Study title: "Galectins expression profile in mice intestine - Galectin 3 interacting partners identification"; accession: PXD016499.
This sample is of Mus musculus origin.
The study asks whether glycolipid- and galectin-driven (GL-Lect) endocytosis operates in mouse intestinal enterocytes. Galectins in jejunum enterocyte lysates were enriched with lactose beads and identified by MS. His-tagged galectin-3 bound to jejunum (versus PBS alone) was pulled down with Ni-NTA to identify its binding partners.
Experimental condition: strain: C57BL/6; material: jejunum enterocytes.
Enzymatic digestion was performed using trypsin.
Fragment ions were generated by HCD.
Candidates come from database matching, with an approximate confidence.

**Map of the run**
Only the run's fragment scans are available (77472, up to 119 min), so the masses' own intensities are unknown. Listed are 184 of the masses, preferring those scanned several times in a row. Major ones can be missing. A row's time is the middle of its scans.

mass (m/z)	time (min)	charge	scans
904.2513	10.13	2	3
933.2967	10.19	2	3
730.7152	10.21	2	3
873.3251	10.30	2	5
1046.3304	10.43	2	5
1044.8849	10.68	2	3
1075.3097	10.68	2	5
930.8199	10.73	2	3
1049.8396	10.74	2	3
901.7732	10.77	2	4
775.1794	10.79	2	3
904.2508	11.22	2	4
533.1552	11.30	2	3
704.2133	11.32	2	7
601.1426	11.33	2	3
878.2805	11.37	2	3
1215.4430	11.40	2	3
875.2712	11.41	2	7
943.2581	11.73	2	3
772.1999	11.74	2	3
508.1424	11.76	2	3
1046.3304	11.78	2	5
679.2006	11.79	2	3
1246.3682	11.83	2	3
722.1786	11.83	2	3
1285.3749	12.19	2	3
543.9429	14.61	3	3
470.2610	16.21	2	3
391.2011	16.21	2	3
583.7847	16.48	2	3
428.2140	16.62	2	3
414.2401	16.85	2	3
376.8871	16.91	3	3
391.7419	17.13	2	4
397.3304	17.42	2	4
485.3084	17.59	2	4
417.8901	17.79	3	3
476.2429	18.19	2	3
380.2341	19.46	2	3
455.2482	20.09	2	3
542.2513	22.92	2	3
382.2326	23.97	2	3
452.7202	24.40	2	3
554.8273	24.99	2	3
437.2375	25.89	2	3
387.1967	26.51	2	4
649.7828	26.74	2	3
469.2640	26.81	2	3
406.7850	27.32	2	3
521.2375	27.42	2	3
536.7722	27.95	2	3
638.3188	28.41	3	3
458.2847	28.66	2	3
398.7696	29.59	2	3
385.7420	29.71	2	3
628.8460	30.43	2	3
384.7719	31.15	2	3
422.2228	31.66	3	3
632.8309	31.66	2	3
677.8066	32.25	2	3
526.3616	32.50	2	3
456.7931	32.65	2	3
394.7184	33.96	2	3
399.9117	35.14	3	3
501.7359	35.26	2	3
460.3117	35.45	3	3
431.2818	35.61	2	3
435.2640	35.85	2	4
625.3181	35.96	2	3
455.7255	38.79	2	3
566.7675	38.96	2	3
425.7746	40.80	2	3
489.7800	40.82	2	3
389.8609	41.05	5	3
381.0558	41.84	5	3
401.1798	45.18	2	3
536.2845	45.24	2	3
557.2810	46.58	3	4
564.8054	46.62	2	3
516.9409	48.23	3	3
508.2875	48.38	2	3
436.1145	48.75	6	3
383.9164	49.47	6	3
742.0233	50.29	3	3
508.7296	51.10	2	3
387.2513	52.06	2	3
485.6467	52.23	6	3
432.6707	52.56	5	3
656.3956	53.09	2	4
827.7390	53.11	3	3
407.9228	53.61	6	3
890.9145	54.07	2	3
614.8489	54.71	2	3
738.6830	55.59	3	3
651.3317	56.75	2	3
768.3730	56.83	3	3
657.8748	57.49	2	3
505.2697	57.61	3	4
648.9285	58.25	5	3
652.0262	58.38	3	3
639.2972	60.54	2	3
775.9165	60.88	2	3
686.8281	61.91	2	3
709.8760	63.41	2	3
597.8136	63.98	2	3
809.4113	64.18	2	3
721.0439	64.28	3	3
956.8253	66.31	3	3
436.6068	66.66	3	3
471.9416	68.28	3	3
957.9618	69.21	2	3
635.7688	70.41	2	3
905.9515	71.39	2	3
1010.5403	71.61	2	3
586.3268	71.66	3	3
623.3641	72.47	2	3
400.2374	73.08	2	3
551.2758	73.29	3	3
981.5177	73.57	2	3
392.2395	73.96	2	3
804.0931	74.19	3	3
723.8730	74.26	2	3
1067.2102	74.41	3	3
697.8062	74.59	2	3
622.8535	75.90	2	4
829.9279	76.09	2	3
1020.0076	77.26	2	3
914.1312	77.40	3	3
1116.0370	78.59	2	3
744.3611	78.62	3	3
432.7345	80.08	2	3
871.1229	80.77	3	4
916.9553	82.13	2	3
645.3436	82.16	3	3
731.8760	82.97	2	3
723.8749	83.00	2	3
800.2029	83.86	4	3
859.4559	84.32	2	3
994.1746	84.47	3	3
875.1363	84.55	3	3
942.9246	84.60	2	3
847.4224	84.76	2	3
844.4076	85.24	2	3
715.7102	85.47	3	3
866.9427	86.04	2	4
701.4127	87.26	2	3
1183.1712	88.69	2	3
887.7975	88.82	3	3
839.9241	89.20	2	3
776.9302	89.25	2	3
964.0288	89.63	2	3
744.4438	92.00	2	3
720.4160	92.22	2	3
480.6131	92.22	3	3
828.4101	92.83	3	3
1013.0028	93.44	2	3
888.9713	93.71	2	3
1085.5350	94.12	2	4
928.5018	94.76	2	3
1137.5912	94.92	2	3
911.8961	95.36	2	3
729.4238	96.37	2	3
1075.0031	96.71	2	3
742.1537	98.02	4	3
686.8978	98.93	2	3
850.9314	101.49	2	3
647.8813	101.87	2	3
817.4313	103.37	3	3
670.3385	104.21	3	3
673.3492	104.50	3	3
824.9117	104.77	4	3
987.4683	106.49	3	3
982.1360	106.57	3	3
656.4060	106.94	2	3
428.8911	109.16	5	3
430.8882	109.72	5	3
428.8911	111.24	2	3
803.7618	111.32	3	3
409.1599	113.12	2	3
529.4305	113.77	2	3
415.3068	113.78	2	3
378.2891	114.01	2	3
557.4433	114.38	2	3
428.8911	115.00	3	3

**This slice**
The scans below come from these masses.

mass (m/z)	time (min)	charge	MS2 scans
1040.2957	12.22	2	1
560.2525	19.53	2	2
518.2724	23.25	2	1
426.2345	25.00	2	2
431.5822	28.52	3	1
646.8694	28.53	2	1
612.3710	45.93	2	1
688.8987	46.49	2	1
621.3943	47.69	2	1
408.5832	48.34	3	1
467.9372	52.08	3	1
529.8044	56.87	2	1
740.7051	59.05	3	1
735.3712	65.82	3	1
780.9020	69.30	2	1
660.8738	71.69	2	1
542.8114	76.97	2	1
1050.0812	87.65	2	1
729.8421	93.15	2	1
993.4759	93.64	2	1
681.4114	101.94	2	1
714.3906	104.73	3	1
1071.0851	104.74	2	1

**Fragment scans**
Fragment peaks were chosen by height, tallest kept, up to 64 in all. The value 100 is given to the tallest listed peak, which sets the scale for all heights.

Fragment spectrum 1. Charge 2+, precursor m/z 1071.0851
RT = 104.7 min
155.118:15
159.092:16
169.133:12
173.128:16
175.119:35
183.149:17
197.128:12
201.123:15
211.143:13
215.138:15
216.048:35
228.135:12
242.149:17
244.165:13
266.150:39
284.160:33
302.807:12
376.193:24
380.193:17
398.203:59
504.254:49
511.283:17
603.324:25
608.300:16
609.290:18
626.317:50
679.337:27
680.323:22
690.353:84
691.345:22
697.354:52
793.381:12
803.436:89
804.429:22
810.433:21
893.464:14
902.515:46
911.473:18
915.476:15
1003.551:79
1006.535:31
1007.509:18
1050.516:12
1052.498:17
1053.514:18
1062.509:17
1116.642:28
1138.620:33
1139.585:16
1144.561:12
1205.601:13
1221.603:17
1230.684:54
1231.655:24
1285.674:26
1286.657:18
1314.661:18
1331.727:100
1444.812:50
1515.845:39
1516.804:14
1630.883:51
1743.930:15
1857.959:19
Fragment assignments:
y1 +R	175.12
y3 +SN	376.19
y4 +Q	504.25
y5 +V	603.32
y6 +S	690.35
y7 +L	803.44
y8 +V	902.52
y9 +T	1003.55
y10 +L	1116.64
y11 +N	1230.68
y12 +T	1331.73
y13 +L	1444.81
y14 +A	1515.85
y15 +D	1630.88
y16 +L	1743.93
b2 +[Acetyl]-LQ	284.16
b3 +N	398.20
b4 +L	511.28
b5 +D	626.32
b6 +A	697.35
b7 +L	810.43
b8 +T	911.47
b10 +NL	1138.62
b2-H2O	266.15
b3-H2O	380.19
b5-H2O	608.30
b5-NH3	609.29
b6-H2O	679.34
b6-NH3	680.32
b8-H2O	893.46
b9-H2O	1007.51
internal TV-CO	173.13
internal LT-H2O	197.13
internal TV	201.12
internal LT	215.14
internal NL	228.14
Possible identities:
- [Acetyl]-LQNLDALTNLTVLSVQSNR (0.35)

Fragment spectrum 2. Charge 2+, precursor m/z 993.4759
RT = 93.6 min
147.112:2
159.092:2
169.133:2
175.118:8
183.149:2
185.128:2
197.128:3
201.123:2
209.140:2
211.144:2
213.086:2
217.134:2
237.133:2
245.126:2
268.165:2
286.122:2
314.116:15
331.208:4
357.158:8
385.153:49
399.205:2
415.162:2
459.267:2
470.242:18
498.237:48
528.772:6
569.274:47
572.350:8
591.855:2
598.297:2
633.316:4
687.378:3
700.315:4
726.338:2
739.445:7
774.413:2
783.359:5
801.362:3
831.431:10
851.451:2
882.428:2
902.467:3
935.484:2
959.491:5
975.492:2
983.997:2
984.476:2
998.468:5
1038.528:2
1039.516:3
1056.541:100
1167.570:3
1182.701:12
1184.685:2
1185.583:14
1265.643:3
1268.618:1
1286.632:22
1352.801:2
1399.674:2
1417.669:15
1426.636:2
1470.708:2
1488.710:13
Fragment assignments:
y1 +R	175.12
y3 +GV	331.21
y4 +Q	459.27
y5 +L	572.35
y6 +D	687.38
y7 +S	774.41
y8 +G	831.43
y9 +A	902.47
y10 +G	959.49
y11 +P	1056.54
y11^2	528.77
y12 +E	1185.58
y13 +T	1286.63
y14 +M	1417.67
y15 +A	1488.71
b3 +C[Pyro-carbamidomethyl]IG	314.12
b4 +A	385.15
b5 +I	498.24
b6 +A	569.27
b7 +M	700.32
b8 +T	801.36
y11-H2O	1038.53
y11-NH3	1039.52
y12-H2O	1167.57
y13-H2O	1268.62
y15-H2O	1470.71
b8-H2O	783.36
a3	286.12
a4	357.16
a5	470.24
prec-H2O^2	984.48
internal AI	185.13
Possible identities:
- C[Pyro-carbamidomethyl]IGAIAMTEPGAGSDLQGVR (0.70)

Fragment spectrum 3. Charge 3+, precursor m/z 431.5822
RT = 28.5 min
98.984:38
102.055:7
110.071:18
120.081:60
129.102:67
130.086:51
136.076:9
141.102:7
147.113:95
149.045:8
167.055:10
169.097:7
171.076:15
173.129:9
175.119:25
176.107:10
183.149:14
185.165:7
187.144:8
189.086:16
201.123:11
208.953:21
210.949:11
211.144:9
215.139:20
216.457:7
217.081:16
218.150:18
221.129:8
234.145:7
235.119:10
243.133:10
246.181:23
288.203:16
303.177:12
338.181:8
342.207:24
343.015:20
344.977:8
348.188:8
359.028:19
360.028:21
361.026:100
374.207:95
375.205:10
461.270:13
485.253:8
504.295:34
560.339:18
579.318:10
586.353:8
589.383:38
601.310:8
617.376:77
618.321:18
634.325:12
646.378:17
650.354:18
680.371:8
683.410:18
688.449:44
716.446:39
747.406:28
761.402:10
Fragment assignments:
y1 +K	147.11
y2 +S	234.15
y3 +N	348.19
y4 +L	461.27
y5 +V	560.34
b6	634.33
y1-H2O	129.10
y1-NH3	130.09
Imm-H	110.07
Possible identities:
- VPHTQAVVLNSK (0.99)

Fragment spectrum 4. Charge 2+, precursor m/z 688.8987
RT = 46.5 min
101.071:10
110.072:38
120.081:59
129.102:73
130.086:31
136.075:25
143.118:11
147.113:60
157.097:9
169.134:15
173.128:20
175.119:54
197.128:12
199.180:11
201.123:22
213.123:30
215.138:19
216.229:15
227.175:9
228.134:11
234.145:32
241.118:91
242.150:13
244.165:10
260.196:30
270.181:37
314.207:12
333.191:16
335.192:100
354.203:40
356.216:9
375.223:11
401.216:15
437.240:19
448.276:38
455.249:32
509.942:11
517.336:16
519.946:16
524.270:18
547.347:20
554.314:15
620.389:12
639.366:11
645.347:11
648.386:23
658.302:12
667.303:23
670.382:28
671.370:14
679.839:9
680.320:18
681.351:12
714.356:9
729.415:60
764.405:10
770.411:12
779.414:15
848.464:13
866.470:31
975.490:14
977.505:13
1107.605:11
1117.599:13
Fragment assignments:
y1 +K	147.11
y2 +L	260.20
y5 +GTV	517.34
y7 +PD	729.42
y8 +H	866.47
y10 +LQ	1107.61
y10^2	554.31
y12^2 +GI	639.37
b2 +VG	157.10
b3 +I	270.18
b6 +LQH	648.39
b11	1117.60
y1-NH3	130.09
y8-H2O	848.46
y9-NH3	977.51
a2	129.10
a6	620.39
internal TVL	314.21
Imm-Q	101.07
Imm-H	110.07
Possible identities:
- VGILQHPDGTVLK (0.99)

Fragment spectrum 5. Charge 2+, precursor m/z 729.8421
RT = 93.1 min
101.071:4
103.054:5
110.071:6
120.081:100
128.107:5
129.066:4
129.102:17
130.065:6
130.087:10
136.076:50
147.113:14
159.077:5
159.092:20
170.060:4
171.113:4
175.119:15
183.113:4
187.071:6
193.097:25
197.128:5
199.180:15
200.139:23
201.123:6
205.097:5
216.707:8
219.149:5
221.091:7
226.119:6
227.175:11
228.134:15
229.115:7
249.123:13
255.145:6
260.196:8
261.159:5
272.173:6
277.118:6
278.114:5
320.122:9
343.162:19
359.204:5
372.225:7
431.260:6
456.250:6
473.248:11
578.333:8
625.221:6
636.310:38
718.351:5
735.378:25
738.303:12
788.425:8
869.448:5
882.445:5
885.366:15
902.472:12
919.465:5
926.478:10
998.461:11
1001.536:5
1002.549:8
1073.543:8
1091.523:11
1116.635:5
Fragment assignments:
y1 +K	147.11
y2 +L	260.20
y6	788.43
y7 +M	919.47
y9 +GD	1091.52
b2 +GY	221.09
y1-H2O	129.10
y1-NH3	130.09
a2	193.10
internal FGD	320.12
internal DNI	343.16
Imm-F	120.08
Imm-Y	136.08
Imm-W	159.09
Possible identities:
- GYFGDMWDNILK (0.99)

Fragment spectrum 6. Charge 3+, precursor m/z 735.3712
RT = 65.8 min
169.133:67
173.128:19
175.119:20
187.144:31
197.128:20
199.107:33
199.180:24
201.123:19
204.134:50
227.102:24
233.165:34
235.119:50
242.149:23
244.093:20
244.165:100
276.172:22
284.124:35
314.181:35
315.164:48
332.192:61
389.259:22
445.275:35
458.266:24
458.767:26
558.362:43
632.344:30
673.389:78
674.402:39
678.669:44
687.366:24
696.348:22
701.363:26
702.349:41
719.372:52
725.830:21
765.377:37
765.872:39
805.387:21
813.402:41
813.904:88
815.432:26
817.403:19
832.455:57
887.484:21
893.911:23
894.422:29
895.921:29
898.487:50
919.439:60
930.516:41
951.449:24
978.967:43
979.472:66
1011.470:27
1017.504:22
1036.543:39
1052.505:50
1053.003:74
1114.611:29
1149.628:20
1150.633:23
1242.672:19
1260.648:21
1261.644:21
Fragment assignments:
y2 +PK	244.17
y8	898.49
y16^2	919.44
y18^2 +PV	1017.50
y18^3	678.67
b9	951.45
b13^2	702.35
Possible identities:
- GLPVGMQMHAFHPIDSLEPK (0.90)
Looks chimeric with: KFIQDSIFGLC[Carbamidomethyl]PHMTEDNKDLIQGK (4+), giving y2 204.13, b2 276.17, y3 332.19, y4 445.28, y5 558.36, b5 632.34, y6 673.39, b6 719.37, b7 832.46, b9 1036.54, b10 1149.63, y11 1260.65

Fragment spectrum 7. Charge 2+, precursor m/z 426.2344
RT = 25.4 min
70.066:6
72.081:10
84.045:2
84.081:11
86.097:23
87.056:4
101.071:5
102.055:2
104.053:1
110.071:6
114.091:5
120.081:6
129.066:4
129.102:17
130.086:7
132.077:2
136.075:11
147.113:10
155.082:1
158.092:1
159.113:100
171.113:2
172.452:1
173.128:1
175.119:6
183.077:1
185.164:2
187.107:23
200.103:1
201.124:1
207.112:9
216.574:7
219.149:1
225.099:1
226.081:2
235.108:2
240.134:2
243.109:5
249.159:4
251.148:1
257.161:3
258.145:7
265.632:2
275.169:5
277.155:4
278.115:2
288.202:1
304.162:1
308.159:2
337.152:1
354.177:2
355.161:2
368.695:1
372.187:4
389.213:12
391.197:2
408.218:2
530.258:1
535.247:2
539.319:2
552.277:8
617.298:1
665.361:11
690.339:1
Fragment assignments:
y1 +K	147.11
y2 +Q	275.17
y3 +N	389.21
y4 +Y	552.28
y5 +L	665.36
b2 +SV	187.11
y1-H2O	129.10
y1-NH3	130.09
y2-H2O	257.16
y2-NH3	258.15
y3-NH3	372.19
y4-NH3	535.25
a2	159.11
internal NQ	243.11
internal LY-CO	249.16
internal LY	277.16
internal YN	278.12
internal LYN	391.20
Imm-V	72.08
Imm-Q-NH3	84.05
Imm-K-NH3	84.08
Imm-L/I	86.10
Imm-N	87.06
Imm-Q	101.07
Imm-Y	136.08
Possible identities:
- SVLYNQK (0.99)

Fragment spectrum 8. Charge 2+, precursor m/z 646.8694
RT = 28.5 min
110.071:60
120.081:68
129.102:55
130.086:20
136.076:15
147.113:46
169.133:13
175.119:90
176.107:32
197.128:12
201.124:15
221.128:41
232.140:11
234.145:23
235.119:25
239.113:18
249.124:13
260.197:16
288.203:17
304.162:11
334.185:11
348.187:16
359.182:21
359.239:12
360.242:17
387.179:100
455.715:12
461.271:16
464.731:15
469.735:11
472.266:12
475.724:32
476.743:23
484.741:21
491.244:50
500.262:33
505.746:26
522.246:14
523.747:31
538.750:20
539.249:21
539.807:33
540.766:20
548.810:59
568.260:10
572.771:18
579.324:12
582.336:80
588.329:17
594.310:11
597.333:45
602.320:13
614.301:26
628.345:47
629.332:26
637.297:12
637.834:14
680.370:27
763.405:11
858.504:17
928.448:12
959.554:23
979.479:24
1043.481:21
Same neutral mass as scan 3, in a different charge state and at about the same time. Recurring here: scan 3's y1, y2, y3 and y4.
Fragment assignments:
y1 +K	147.11
y2 +S	234.15
y3 +N	348.19
y4 +L	461.27
y8	858.50
y9 +T	959.55
y10^2 +H	548.81
y11^2 +P	597.33
b2 +VP	197.13
b3 +H	334.19
y1-H2O	129.10
y1-NH3	130.09
y10-H2O^2	539.81
y11-H2O^2	588.33
a2	169.13
Imm-H	110.07
Possible identities:
- VPHTQAVVLNSK (0.99)

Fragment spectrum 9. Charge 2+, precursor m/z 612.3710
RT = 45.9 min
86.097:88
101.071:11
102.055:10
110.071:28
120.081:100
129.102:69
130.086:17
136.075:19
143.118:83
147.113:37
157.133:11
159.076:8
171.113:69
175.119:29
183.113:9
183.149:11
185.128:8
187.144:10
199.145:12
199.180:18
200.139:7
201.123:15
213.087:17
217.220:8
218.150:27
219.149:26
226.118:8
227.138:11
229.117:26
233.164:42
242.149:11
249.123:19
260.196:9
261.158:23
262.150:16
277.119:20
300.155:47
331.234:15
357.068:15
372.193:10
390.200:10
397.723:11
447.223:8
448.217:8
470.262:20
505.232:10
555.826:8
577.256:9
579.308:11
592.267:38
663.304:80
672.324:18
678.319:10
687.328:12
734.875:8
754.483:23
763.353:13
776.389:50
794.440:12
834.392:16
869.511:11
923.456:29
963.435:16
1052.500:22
Fragment assignments:
y1 +K	147.11
y2 +A	218.15
y3 +I	331.23
y7	754.48
y8 +D	869.51
b2 +[Delta:H(2)C(2)]-LS	227.14
b4 +KD	470.26
b7 +PNI	794.44
b7^2	397.72
y1-H2O	129.10
y1-NH3	130.09
y2-H2O	200.14
y2-NH3	201.12
a2	199.15
Imm-L/I	86.10
Possible identities:
- [Delta:H(2)C(2)]-LSKDPNIVIAK (0.60)

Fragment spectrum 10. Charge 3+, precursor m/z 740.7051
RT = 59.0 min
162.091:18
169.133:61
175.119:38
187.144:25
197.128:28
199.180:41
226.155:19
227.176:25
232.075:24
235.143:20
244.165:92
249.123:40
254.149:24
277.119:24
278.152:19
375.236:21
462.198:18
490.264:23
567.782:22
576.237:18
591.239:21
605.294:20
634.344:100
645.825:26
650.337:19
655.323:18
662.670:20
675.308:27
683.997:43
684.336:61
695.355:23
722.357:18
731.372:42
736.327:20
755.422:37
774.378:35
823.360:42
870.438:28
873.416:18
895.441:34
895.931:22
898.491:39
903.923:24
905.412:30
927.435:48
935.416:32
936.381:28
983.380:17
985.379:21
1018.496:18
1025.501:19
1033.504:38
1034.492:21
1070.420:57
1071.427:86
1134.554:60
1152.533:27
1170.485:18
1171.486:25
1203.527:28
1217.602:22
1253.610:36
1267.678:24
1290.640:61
Fragment assignments:
y2 +PK	244.17
y8	898.49
y16^2	927.44
y18^2 +PV	1025.50
y18^3	684.00
y2-H2O	226.16
y16-CH4SO^2	895.44
y18^3 13C	684.34
Possible identities:
- GLPVGMQM[Oxidation]HAFHPIDSLEPK (0.30)
- GLPVGM[Oxidation]QMHAFHPIDSLEPK (0.25)
Too few site-determining ions to place the modification firmly.
Looks chimeric with: M[Oxidation]TVNESEQLVSC[Carbamidomethyl]SMDDTVR (3+), giving y1 175.12, y3 375.24, b4 462.20, y4 490.26, y6 736.33, y7 823.36, y9 1070.42

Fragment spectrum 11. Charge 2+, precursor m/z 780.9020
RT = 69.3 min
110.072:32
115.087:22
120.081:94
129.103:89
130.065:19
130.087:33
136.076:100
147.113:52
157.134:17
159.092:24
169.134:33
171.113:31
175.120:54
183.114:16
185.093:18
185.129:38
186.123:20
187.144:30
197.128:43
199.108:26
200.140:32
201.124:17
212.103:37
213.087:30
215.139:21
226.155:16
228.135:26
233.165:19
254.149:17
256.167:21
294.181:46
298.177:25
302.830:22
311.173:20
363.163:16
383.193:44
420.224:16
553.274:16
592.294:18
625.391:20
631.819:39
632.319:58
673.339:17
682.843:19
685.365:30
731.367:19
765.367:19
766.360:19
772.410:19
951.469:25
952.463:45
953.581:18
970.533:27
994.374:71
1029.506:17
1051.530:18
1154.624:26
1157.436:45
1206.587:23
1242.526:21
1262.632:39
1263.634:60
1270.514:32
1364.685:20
Fragment assignments:
y1 +K	147.11
y6	592.29
b2 +[Delta:H(2)C(2)]-AD	213.09
b4 +IG	383.19
y1-H2O	129.10
y1-NH3	130.09
y7-H2O	673.34
a2	185.09
a3	298.18
Possible identities:
- [Delta:H(2)C(2)]-ADIGVAM[Oxidation]GIVGSDVSK (0.40)

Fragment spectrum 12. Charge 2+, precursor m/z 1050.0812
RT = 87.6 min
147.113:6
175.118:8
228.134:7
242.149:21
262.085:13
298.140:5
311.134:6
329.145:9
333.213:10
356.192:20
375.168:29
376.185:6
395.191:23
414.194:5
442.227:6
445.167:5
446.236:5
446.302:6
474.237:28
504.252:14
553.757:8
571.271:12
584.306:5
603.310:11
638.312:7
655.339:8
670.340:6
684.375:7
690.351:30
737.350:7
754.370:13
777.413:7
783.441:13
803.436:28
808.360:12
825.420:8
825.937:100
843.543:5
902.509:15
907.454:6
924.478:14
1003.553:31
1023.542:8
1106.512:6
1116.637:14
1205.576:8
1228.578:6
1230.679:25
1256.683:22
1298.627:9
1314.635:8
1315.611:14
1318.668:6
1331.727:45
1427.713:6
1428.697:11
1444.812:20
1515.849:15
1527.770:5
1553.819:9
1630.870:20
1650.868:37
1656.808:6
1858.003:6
Fragment assignments:
y1 +R	175.12
y4 +QSN	504.25
y6 +SV	690.35
y7 +L	803.44
y8 +V	902.51
y9 +T	1003.55
y10 +L	1116.64
y11 +N	1230.68
y12 +T	1331.73
y13 +L	1444.81
y14 +A	1515.85
y15 +D	1630.87
y17 +NL	1858.00
b2 +LQ	242.15
b3 +N	356.19
b5 +LD	584.31
b6 +A	655.34
b6-NH3	638.31
Possible identities:
- LQNLDALTNLTVLSVQSNR (0.99)

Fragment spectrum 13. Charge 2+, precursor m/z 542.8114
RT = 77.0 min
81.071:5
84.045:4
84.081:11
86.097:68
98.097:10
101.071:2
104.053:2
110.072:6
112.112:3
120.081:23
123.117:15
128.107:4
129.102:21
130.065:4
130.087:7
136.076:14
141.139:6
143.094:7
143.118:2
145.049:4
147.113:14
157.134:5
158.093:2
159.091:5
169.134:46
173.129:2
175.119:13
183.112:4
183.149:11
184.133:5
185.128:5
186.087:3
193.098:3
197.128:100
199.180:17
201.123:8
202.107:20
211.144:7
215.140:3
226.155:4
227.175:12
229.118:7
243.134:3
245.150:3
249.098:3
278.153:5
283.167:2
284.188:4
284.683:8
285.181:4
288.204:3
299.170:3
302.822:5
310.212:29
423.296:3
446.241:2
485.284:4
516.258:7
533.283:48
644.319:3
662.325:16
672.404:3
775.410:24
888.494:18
Fragment assignments:
y1 +R	175.12
y5	533.28
y6 +E	662.33
y7 +I	775.41
y8 +I	888.49
b2 +[Delta:H(2)C(2)]-VA	197.13
b3 +I	310.21
b4 +I	423.30
y1-NH3	158.09
y5-NH3	516.26
y6-H2O	644.32
a1	98.10
a2	169.13
internal AI-CO	157.13
internal AI	185.13
internal II-CO	199.18
internal IE-CO	215.14
internal II	227.18
internal IE	243.13
Imm-E-H2O	84.05
Imm-L/I	86.10
Imm-F	120.08
Possible identities:
- [Delta:H(2)C(2)]-VAIIEPGGFR (0.85)

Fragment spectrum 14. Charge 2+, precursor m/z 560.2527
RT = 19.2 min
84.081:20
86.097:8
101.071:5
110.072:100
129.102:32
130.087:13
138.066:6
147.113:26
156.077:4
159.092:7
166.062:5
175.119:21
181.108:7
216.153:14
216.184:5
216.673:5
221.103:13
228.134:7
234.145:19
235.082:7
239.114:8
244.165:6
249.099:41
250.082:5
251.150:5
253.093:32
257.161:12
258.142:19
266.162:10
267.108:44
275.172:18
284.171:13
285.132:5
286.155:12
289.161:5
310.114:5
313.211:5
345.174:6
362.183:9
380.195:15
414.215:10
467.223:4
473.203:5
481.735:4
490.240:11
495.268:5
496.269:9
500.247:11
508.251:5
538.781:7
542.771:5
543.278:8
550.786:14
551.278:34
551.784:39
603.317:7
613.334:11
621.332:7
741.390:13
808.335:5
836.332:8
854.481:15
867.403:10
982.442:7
Fragment assignments:
y1 +K	147.11
y2 +H	284.17
y7	867.40
y8 +N[Deamidated]	982.44
b2 +HN[Deamidated]	253.09
b3 +G	310.11
b7	836.33
y1-H2O	129.10
y1-NH3	130.09
y2-H2O	266.16
b2-H2O	235.08
a7	808.34
Imm-K-NH3	84.08
Imm-H	110.07
Imm-W	159.09
Possible identities:
- HN[Deamidated]GPENWHK (0.99)

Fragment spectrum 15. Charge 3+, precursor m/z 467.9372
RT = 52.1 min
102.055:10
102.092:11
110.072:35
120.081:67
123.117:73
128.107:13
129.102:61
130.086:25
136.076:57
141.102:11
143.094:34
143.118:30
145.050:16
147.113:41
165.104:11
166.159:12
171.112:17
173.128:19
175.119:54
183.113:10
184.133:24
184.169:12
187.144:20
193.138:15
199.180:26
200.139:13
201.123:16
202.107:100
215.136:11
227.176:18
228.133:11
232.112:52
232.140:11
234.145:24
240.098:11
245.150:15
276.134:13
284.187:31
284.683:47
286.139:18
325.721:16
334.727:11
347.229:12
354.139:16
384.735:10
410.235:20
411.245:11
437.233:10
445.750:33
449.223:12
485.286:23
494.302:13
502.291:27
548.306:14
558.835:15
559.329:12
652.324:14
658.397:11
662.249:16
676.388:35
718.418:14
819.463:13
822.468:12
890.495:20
Fragment assignments:
y1 +R	175.12
y3 +VH	411.25
y4 +H	548.31
y6 +GL	718.42
y7 +T	819.46
y7^2	410.24
y8 +A	890.50
y8^2	445.75
y9^2 +L	502.29
y10^2 +L	558.84
b3 +DGI	286.14
y8-NH3^2	437.23
b5-H2O	494.30
Imm-H	110.07
Possible identities:
- DGILLATGLHVHR (0.99)

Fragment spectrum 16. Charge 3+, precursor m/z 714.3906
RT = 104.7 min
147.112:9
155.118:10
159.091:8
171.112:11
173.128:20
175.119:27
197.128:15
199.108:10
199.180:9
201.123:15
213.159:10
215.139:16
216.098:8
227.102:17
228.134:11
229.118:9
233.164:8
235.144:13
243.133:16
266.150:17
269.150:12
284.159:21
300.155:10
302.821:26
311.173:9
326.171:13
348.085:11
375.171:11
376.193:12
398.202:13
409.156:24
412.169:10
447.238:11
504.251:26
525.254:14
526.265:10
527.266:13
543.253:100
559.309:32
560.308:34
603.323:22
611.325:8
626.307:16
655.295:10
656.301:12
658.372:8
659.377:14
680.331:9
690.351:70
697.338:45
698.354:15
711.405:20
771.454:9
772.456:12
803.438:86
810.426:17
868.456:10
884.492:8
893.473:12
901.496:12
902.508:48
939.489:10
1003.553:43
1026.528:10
Against scan 12, the neutral mass is about 42.00 Da heavier. The peaks in common include scan 12's y1, y4, y6, y7, y8 and y9. Moved by the same mass: that scan's b2 to 284.16, b3 to 398.20, b5 to 626.31.
Fragment assignments:
y1 +R	175.12
y3 +SN	376.19
y4 +Q	504.25
y5 +V	603.32
y6 +S	690.35
y7 +L	803.44
y8 +V	902.51
y9 +T	1003.55
b2 +[Acetyl]-LQ	284.16
b3 +N	398.20
b5 +LD	626.31
b7 +AL	810.43
y8-H2O	884.49
b2-H2O	266.15
b6-NH3	680.33
b8-H2O	893.47
internal LDA	300.16
Possible identities:
- [Acetyl]-LQNLDALTNLTVLSVQSNR (0.85)

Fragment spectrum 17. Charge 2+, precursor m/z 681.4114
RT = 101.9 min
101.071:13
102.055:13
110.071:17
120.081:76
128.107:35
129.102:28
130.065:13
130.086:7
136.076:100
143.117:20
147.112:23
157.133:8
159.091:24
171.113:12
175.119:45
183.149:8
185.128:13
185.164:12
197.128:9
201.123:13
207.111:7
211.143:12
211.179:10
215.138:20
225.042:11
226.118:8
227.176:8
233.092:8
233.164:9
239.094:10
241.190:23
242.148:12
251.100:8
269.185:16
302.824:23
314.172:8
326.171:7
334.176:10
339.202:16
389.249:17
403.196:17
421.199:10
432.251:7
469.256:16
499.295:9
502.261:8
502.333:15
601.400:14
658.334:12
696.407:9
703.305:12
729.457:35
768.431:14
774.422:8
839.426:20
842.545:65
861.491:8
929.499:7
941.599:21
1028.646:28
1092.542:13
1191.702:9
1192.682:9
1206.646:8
Fragment assignments:
y1 +R	175.12
y3 +LT	389.25
y4 +L	502.33
y5 +V	601.40
y6 +Q	729.46
y7 +L	842.55
y8 +V	941.60
y9 +S	1028.65
y10 +Y	1191.70
b2 +GL	171.11
b3 +Y	334.18
b4-H2O	403.20
b5-H2O	502.26
a2	143.12
Imm-Q	101.07
Imm-Y	136.08
Possible identities:
- GLYSVLQVLLTR (0.99)

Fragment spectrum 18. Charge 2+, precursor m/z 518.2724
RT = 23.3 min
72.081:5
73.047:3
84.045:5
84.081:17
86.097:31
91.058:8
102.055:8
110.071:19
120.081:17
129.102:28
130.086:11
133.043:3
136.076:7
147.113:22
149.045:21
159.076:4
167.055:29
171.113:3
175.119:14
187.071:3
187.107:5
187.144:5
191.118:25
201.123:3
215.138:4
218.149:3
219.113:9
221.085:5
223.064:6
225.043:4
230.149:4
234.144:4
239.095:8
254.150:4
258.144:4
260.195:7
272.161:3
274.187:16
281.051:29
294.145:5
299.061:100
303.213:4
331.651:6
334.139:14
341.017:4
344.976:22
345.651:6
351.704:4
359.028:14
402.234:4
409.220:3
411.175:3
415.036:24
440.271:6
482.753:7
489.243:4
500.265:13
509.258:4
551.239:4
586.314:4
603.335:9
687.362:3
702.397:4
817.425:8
Fragment assignments:
y1 +K	147.11
y2 +R	303.21
y3 +H	440.27
y4 +Y	603.34
y5 +V	702.40
y5^2	351.70
y6 +D	817.43
y6^2	409.22
y7^2 +F	482.75
b2 +AF	219.11
b3 +D	334.14
y1-H2O	129.10
y1-NH3	130.09
y4-NH3	586.31
a2	191.12
Imm-V	72.08
Imm-K-NH3	84.08
Imm-H	110.07
Imm-F	120.08
Imm-Y	136.08
Possible identities:
- AFDVYHRK (0.99)

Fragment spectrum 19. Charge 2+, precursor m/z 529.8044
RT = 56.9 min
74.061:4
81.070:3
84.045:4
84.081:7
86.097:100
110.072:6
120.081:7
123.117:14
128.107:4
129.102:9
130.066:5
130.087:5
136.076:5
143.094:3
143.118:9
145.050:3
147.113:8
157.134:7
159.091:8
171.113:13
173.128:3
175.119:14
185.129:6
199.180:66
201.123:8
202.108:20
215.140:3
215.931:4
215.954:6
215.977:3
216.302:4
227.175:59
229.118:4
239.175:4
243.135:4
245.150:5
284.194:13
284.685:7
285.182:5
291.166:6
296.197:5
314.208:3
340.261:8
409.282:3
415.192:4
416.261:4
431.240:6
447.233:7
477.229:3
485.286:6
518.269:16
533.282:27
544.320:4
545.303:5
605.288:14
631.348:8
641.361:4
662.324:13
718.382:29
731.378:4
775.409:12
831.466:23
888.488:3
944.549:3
Against scan 13, the neutral mass is about 26.01 Da lighter. Shared peaks include that scan's y1, y5, y6, y7 and y8. Shifted by that mass: that scan's b2 to 171.11, b3 to 284.19.
Fragment assignments:
y1 +R	175.12
y5	533.28
y6 +E	662.32
y7 +I	775.41
y8 +I	888.49
b2 +VA	171.11
b3 +I	284.19
a2	143.12
Imm-E-H2O	84.05
Imm-L/I	86.10
Imm-F	120.08
Possible identities:
- VAIIEPGGFR (0.99)

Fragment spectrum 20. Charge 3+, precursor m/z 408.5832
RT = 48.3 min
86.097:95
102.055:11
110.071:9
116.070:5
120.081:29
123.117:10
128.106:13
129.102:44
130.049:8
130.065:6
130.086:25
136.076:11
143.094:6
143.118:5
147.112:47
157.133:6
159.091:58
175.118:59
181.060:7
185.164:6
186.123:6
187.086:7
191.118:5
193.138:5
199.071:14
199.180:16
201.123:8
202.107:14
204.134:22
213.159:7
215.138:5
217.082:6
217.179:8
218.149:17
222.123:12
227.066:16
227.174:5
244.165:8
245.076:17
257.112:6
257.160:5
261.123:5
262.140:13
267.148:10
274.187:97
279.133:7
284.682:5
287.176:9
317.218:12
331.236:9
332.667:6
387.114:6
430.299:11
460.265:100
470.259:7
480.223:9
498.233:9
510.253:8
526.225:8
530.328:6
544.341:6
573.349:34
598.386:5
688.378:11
Fragment assignments:
y1 +K	147.11
y2 +A	218.15
y3 +I	331.24
y4 +V	430.30
b4	470.26
y1-H2O	129.10
y1-NH3	130.09
y2-NH3	201.12
b6-NH3^2	332.67
Imm-L/I	86.10
Possible identities:
- [Delta:H(2)C(2)]-LSKDPNIVIAK (0.80)

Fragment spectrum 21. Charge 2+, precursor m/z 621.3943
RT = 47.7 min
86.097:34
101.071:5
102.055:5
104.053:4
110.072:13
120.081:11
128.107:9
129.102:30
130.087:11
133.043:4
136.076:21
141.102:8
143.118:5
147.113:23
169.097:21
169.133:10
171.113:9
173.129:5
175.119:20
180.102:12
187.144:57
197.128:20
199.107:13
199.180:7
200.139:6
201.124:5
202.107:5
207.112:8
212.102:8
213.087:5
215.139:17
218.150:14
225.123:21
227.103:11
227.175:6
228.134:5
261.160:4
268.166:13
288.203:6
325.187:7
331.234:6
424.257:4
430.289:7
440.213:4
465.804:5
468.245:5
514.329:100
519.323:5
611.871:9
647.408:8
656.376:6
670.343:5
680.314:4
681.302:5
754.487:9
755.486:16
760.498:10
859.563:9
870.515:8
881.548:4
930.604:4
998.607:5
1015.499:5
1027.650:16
Fragment assignments:
y1 +K	147.11
y3 +AL	331.23
y5 +ST	519.32
y6 +K	647.41
y7 +L	760.50
y8 +V	859.56
y8^2	430.29
y9 +A	930.60
y9^2	465.80
y10 +P	1027.65
y10^2	514.33
b2 +TL	215.14
y1-H2O	129.10
y1-NH3	130.09
b2-H2O	197.13
a2	187.14
internal PA-CO	141.10
internal AV-CO	143.12
internal PA	169.10
internal AV	171.11
internal PAV	268.17
Imm-L/I	86.10
Possible identities:
- TLPAVLKSTALK (0.95)

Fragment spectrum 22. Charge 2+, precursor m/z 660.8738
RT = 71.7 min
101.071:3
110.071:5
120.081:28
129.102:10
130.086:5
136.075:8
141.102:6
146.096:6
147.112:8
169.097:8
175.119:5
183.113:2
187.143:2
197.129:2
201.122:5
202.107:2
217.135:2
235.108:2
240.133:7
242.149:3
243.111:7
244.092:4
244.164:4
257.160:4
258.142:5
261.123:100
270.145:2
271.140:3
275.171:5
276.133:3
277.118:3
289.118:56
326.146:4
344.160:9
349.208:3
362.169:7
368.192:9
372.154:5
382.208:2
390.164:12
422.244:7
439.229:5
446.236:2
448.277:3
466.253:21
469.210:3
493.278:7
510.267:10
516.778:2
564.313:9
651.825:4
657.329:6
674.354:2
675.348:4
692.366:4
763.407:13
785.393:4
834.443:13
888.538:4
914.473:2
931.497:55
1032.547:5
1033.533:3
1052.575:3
Fragment assignments:
y1 +K	147.11
y3 +TT	349.21
y4 +V	448.28
y8	888.54
y1-NH3	130.09
a2	129.10
Imm-F	120.08
Possible identities:
- VGFEEVIVVTTK (0.90)

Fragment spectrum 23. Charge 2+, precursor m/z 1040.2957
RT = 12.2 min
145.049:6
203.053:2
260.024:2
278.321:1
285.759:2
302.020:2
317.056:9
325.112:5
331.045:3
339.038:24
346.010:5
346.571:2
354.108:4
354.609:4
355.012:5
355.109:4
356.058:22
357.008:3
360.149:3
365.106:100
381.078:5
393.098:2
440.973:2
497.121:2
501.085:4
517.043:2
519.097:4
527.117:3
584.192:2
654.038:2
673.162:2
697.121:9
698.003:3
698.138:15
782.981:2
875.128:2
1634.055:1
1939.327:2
Fragment assignments: none
Possible identities: none found

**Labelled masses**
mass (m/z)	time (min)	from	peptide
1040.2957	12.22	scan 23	unknown
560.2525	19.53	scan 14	HN[Deamidated]GPENWHK
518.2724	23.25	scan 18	AFDVYHRK
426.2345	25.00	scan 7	SVLYNQK
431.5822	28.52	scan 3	VPHTQAVVLNSK
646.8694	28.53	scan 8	VPHTQAVVLNSK
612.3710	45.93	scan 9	[Delta:H(2)C(2)]-LSKDPNIVIAK (uncertain)
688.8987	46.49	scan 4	VGILQHPDGTVLK
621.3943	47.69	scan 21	TLPAVLKSTALK
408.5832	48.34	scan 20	[Delta:H(2)C(2)]-LSKDPNIVIAK (uncertain)
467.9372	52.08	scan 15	DGILLATGLHVHR
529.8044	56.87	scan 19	VAIIEPGGFR
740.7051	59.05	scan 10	GLPVGMQM[Oxidation]HAFHPIDSLEPK (only a guess)
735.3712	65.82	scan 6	GLPVGMQMHAFHPIDSLEPK
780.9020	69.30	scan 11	[Delta:H(2)C(2)]-ADIGVAM[Oxidation]GIVGSDVSK (only a guess)
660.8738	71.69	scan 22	VGFEEVIVVTTK
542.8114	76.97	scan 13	[Delta:H(2)C(2)]-VAIIEPGGFR
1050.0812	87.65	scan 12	LQNLDALTNLTVLSVQSNR
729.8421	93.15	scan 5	GYFGDMWDNILK
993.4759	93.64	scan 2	C[Pyro-carbamidomethyl]IGAIAMTEPGAGSDLQGVR (uncertain)
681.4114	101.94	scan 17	GLYSVLQVLLTR
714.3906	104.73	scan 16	[Acetyl]-LQNLDALTNLTVLSVQSNR
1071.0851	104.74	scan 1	[Acetyl]-LQNLDALTNLTVLSVQSNR (only a guess)